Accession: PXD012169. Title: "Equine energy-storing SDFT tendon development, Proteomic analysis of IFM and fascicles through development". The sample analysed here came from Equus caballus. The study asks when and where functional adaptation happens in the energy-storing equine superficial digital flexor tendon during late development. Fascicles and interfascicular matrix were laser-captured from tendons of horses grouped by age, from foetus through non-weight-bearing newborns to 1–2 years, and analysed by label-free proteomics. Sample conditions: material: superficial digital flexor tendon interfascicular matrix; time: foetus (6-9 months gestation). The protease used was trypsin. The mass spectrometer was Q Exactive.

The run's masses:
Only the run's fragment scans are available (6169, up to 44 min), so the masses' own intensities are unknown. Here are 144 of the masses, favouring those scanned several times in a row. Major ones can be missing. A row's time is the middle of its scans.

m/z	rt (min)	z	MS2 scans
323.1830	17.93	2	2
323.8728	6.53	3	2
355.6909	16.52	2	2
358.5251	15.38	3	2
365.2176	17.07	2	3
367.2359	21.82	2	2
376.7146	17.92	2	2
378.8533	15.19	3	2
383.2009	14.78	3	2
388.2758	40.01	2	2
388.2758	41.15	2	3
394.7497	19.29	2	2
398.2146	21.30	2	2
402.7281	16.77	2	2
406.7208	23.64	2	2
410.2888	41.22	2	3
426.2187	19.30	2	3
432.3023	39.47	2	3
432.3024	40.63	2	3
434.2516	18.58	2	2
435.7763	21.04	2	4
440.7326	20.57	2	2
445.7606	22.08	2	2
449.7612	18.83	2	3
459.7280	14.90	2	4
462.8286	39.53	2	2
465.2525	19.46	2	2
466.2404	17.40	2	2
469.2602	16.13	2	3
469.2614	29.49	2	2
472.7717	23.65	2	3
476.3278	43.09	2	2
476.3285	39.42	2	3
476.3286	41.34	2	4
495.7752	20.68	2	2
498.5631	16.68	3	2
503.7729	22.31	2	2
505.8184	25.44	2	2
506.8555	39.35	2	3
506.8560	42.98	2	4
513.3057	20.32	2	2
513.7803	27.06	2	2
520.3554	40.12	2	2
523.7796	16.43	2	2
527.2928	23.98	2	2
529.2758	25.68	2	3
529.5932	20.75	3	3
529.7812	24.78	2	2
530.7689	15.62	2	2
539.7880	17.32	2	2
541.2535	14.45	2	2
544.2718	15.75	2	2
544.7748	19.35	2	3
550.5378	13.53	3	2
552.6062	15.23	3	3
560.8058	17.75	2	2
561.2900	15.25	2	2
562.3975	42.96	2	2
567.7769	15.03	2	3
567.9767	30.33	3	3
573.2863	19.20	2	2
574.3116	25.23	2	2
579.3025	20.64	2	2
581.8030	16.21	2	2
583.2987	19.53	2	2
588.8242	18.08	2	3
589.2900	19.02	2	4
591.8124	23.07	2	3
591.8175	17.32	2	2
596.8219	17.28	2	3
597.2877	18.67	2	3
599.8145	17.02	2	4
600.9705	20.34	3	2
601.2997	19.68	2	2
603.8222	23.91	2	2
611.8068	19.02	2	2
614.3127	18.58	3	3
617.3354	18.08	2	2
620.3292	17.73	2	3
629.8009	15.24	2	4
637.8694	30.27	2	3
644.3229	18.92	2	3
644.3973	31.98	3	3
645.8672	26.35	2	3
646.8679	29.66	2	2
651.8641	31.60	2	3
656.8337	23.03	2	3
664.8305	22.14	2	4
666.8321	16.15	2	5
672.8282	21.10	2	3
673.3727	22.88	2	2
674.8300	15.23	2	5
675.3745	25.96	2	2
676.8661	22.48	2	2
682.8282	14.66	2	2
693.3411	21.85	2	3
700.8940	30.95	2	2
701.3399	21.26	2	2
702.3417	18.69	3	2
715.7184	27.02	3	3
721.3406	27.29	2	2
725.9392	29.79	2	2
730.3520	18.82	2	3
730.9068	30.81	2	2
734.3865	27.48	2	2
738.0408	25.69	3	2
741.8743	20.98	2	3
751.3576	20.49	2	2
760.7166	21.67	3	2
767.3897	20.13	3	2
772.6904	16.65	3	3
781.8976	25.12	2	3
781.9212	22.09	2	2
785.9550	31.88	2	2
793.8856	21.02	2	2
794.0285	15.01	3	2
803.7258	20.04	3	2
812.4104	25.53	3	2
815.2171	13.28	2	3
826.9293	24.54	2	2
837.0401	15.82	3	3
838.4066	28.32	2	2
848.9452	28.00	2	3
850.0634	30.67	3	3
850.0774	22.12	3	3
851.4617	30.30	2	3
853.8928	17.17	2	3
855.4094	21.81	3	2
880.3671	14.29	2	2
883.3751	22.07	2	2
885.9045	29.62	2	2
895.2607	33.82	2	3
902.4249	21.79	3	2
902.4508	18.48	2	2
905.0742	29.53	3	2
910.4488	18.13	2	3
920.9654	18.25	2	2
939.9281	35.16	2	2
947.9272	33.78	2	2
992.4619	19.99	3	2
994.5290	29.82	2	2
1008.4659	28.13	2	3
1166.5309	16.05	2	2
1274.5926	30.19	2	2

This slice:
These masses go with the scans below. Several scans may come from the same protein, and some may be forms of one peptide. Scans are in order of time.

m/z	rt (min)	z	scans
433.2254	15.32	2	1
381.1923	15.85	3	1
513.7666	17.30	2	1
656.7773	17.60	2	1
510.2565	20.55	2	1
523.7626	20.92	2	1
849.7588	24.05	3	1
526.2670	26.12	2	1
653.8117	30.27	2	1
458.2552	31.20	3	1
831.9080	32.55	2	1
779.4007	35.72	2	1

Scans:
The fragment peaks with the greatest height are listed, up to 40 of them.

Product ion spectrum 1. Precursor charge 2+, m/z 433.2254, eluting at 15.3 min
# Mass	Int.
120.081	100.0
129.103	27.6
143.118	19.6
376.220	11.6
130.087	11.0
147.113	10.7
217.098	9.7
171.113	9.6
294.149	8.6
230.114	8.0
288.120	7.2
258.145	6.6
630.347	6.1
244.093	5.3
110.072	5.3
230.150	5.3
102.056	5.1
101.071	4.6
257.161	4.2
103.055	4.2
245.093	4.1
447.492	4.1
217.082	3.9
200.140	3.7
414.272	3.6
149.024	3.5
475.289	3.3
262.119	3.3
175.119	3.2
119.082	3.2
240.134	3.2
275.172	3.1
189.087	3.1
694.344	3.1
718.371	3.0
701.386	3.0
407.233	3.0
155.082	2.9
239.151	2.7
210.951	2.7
Peptide: FNEVTQK - 0.99
Source protein: Fibrillin-1 (FBN1, F7CKI7)
Ion assignments: 101.071: Imm-Q, 102.056: Imm-E, 120.081: Imm-F, 129.103: y1-H2O, 130.087: y1-NH3, 147.113: y1, 230.114: int. TQ, 244.093: int. NE, 245.093: b2-NH3, 257.161: y2-H2O, 258.145: y2-NH3, 262.119: b2, 275.172: y2, 376.220: y3, 475.289: y4, 718.371: y6

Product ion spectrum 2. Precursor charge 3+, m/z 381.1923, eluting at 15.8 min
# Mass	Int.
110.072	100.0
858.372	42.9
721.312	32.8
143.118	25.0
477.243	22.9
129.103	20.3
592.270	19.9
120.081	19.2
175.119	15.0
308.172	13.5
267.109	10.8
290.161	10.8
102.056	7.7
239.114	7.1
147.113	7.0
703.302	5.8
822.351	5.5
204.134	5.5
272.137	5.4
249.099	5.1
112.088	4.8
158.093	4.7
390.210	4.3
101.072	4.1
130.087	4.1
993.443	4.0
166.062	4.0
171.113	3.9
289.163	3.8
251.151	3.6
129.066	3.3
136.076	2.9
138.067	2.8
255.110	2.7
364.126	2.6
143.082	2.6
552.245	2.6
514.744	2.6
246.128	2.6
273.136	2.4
Peptide: LGIHEDSTNR - 0.99
Source protein: Heat shock protein HSP 90-beta (HSP90AB1, Q9GKX8)
Ion assignments: 102.056: Imm-E, 110.072: Imm-H, 112.088: Imm-R-NH3, 143.118: a2, 158.093: y1-NH3, 171.113: b2, 175.119: y1, 239.114: int. HE-CO, 249.099: int. HE-H2O, 251.151: int. IH, 267.109: int. HE, 272.137: y2-NH3, 289.163: y2, 308.172: int. GIH, 390.210: y3, 477.243: y4, 514.744: y9^2+, 592.270: y5, 703.302: y6-H2O, 721.312: y6, 858.372: y7

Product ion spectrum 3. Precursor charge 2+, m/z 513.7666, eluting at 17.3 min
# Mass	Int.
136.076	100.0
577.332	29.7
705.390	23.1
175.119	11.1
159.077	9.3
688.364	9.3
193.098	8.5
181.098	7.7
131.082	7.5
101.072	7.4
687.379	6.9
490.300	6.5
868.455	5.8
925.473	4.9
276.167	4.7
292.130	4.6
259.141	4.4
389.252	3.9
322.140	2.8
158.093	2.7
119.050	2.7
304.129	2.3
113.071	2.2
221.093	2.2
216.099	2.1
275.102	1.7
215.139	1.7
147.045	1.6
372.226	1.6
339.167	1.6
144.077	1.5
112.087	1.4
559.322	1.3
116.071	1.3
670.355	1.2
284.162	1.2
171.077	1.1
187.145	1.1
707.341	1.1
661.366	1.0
Peptide: TGYQSTLTR - 0.99
Source protein: Fibrillin-1 (FBN1, F7CKI7)
Ion assignments: 101.072: Imm-Q, 112.087: Imm-R-NH3, 131.082: a2, 136.076: Imm-Y, 158.093: y1-NH3, 159.077: b2, 175.119: y1, 187.145: int. TL-CO, 193.098: int. GY-CO, 215.139: int. TL, 216.099: int. QS, 221.093: int. GY, 259.141: y2-NH3, 276.167: y2, 292.130: int. YQ, 304.129: b3-H2O, 322.140: b3, 372.226: y3-NH3, 389.252: y3, 490.300: y4, 559.322: y5-H2O, 577.332: y5, 687.379: y6-H2O, 688.364: y6-NH3, 705.390: y6, 868.455: y7, 925.473: y8

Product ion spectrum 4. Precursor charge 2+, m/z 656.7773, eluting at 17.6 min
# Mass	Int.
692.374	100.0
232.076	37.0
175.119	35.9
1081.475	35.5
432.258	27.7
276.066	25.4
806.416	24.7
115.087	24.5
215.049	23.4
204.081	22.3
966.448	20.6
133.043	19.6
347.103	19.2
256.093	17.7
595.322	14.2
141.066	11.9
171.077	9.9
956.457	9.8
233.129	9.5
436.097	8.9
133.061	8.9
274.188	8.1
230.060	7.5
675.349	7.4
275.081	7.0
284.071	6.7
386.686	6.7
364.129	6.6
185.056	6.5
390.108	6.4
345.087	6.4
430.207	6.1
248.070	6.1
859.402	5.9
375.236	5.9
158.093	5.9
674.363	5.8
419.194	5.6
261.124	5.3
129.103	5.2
Peptide: AC[Carbamidomethyl]DC[Carbamidomethyl]NPYGTVR - 0.99
Source protein: Laminin subunit gamma-1 (LAMC1, F7CV04)
Ion assignments: 133.043: Imm-C(cam), 158.093: y1-NH3, 175.119: y1, 204.081: a2, 232.076: b2, 233.129: int. PY-CO, 248.070: int. C[Carbamidomethyl]D-CO, 261.124: int. PY, 274.188: y2, 275.081: int. C[Carbamidomethyl]N, 276.066: int. C[Carbamidomethyl]D, 347.103: b3, 375.236: y3, 390.108: int. DC[Carbamidomethyl]N, 419.194: int. PYGT, 432.258: y4, 436.097: int. C[Carbamidomethyl]DC[Carbamidomethyl], 595.322: y5, 674.363: y6-H2O, 675.349: y6-NH3, 692.374: y6, 806.416: y7, 966.448: y8, 1081.475: y9

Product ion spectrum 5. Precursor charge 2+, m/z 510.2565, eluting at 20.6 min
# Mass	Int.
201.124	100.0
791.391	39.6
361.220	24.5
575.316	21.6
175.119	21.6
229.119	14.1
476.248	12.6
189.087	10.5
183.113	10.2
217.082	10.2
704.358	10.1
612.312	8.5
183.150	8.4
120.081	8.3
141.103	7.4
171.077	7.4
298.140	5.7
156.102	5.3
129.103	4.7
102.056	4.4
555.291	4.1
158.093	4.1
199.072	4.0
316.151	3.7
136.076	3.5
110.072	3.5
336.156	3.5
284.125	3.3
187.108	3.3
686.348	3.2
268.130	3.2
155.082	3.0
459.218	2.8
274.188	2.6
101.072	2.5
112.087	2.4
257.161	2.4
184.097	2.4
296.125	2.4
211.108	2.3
Peptide: DLSEVDSVR - 0.99
Source protein: Plectin (PLEC, A0A9L0RSR0)
Ion assignments: 102.056: Imm-E, 112.087: Imm-R-NH3, 158.093: y1-NH3, 175.119: y1, 187.108: int. SV, 189.087: int. SE-CO, 199.072: int. SE-H2O, 201.124: a2, 211.108: b2-H2O, 217.082: int. SE, 229.119: b2, 257.161: y2-NH3, 274.188: y2, 298.140: b3-H2O, 316.151: b3, 361.220: y3, 459.218: y4-NH3, 476.248: y4, 575.316: y5, 686.348: y6-H2O, 704.358: y6, 791.391: y7

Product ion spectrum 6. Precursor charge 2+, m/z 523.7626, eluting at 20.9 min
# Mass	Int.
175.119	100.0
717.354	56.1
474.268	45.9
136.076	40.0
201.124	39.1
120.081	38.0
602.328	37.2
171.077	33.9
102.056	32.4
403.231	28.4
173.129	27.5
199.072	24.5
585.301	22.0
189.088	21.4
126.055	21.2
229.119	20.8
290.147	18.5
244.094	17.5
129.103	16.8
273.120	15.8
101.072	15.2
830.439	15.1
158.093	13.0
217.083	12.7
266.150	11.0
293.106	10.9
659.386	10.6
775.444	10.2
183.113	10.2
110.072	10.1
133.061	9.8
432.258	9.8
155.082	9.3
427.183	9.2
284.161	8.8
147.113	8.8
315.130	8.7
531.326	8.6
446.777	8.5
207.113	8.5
Peptide: ESLDQALDR - 0.99
Source protein: Laminin subunit alpha-4 (LAMA4, F6ZDJ2)
Ion assignments: 101.072: Imm-Q, 102.056: a1, 158.093: y1-NH3, 173.129: int. SL-CO, 175.119: y1, 183.113: int. SL-H2O, 189.088: a2, 199.072: b2-H2O, 201.124: int. SL, 217.083: b2, 229.119: int. LD, 244.094: int. DQ, 273.120: y2-NH3, 290.147: y2, 315.130: int. DQA, 403.231: y3, 427.183: b4-H2O, 474.268: y4, 585.301: y5-NH3, 602.328: y5, 717.354: y6, 830.439: y7

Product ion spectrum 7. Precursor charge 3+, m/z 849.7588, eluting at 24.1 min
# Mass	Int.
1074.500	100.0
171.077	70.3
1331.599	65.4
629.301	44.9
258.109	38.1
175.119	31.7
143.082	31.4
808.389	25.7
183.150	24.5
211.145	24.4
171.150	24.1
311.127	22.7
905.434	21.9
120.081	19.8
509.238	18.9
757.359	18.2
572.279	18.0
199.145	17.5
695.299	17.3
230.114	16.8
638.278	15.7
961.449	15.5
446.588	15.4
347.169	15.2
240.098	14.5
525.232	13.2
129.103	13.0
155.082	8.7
Peptide: VVPLP[Oxidation]GPP[Oxidation]GAEGLP[Oxidation]GSP[Oxidation]GFQGPQGDR - 0.30
Source protein: Collagen type IV alpha 1 chain (COL4A1, A0A9L0SYP8), if the peptide is right
Ion assignments: 120.081: Imm-F, 143.082: int. P[Oxidation]G-CO, 155.082: int. GP, 171.077: int. P[Oxidation]G, 171.150: a2, 175.119: y1, 183.150: int. PL-CO, 199.145: b2, 211.145: int. PL, 240.098: int. GAE-H2O, 258.109: int. GAE, 347.169: y3, 509.238: int. P[Oxidation]GPP[Oxidation]GA, 525.232: int. PP[Oxidation]GAEG, 572.279: y5, 629.301: y6, 757.359: y7, 961.449: y9, 1074.500: y10, 1331.599: y13

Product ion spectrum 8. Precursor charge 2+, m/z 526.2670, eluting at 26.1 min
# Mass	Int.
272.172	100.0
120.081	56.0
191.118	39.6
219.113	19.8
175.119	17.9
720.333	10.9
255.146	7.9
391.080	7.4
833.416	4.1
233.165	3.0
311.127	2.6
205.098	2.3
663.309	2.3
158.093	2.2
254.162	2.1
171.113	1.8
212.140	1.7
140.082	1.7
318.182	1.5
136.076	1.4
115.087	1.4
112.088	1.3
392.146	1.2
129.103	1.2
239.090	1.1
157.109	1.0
Peptide: AFLGFEDPR - 0.99
Source protein: Plectin (PLEC, A0A9L0RSR0)
Ion assignments: 112.088: Imm-R-NH3, 120.081: Imm-F, 157.109: y1-H2O, 158.093: y1-NH3, 171.113: int. LG, 175.119: y1, 191.118: a2, 205.098: int. GF, 219.113: b2, 254.162: y2-H2O, 255.146: y2-NH3, 272.172: y2, 318.182: int. FLG, 392.146: int. FED, 663.309: y5, 720.333: y6, 833.416: y7

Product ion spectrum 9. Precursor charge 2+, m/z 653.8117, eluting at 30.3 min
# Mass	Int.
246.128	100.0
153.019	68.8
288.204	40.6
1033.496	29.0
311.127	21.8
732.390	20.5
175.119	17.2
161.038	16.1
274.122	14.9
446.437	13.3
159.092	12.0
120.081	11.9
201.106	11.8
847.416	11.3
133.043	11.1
Peptide: C[Carbamidomethyl]IWDLTDDLR - 0.99
Source protein: Laminin subunit alpha-4 (LAMA4, F6ZDJ2)
Ion assignments: 133.043: a1, 159.092: Imm-W, 175.119: y1, 246.128: a2, 274.122: b2, 288.204: y2, 732.390: y6, 847.416: y7, 1033.496: y8

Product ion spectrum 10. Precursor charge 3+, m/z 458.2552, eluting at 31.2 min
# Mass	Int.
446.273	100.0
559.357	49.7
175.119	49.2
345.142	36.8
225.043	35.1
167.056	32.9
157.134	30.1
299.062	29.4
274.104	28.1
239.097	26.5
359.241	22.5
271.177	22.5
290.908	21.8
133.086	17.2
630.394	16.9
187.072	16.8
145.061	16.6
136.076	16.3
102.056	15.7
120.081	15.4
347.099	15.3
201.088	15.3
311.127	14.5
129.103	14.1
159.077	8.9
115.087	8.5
Peptide: SGEAIVDAALSALR - 0.99
Source protein: Protein disulfide-isomerase A6 (PDIA6, A0A9L0RAL3)
Ion assignments: 102.056: Imm-E, 145.061: b2, 159.077: int. SA, 175.119: y1, 187.072: int. GE, 201.088: int. EA, 271.177: y2-NH3, 274.104: b3, 345.142: b4, 359.241: y3, 446.273: y4, 559.357: y5, 630.394: y6

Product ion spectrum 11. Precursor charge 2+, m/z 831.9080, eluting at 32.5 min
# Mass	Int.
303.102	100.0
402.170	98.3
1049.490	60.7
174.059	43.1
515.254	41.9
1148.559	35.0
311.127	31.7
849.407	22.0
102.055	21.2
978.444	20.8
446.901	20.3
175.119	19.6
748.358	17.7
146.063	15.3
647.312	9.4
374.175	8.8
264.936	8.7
Peptide: [Acetyl]-MEVLVAETTSQQER - 0.99
Source protein: Paralemmin-1 (PALM, A0A5F5PHT3)
Ion assignments: 102.055: Imm-E, 146.063: a1, 174.059: b1, 175.119: y1, 303.102: b2, 374.175: a3, 402.170: b3, 515.254: b4, 647.312: y5, 748.358: y6, 849.407: y7, 978.444: y8, 1049.490: y9, 1148.559: y10

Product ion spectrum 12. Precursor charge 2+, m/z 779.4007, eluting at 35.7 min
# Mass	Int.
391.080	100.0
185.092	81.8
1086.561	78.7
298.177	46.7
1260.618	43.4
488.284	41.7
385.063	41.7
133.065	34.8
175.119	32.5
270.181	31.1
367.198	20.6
Peptide: [Acetyl]-AALSSPSWLDELAR - 0.90
Source protein: Metadherin (MTDH, F6ZU62)
Ion assignments: 175.119: y1, 185.092: b2, 270.181: a3, 298.177: b3, 367.198: b4-H2O, 488.284: y4, 1086.561: y9, 1260.618: y11

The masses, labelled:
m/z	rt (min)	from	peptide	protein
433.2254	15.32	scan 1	FNEVTQK	FBN1
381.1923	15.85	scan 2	LGIHEDSTNR	HSP90AB1
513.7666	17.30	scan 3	TGYQSTLTR	FBN1
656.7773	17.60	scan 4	AC[Carbamidomethyl]DC[Carbamidomethyl]NPYGTVR	LAMC1
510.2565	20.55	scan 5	DLSEVDSVR	PLEC
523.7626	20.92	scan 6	ESLDQALDR	LAMA4
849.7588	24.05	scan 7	VVPLP[Oxidation]GPP[Oxidation]GAEGLP[Oxidation]GSP[Oxidation]GFQGPQGDR (only a guess)	COL4A1, if the peptide is right
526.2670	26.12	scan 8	AFLGFEDPR	PLEC
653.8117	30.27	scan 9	C[Carbamidomethyl]IWDLTDDLR	LAMA4
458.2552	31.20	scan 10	SGEAIVDAALSALR	PDIA6
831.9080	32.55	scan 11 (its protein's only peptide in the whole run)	[Acetyl]-MEVLVAETTSQQER	PALM (rests on one peptide)
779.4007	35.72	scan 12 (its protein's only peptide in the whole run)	[Acetyl]-AALSSPSWLDELAR	MTDH (rests on one peptide)

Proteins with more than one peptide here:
- Scans 1 and 3: 2 peptides of Fibrillin-1 (FBN1, F7CKI7). These scans cover residues 279-285 and 517-525 of its 2874 residues.
- Scans 5 and 8: 2 peptides of Plectin (PLEC, A0A9L0RSR0). These scans cover residues 3570-3578 and 4585-4593 of its 4777 residues.
- Scans 6 and 9: 2 peptides of Laminin subunit alpha-4 (LAMA4, F6ZDJ2). These scans cover residues 280-289 and 494-502 of its 1828 residues.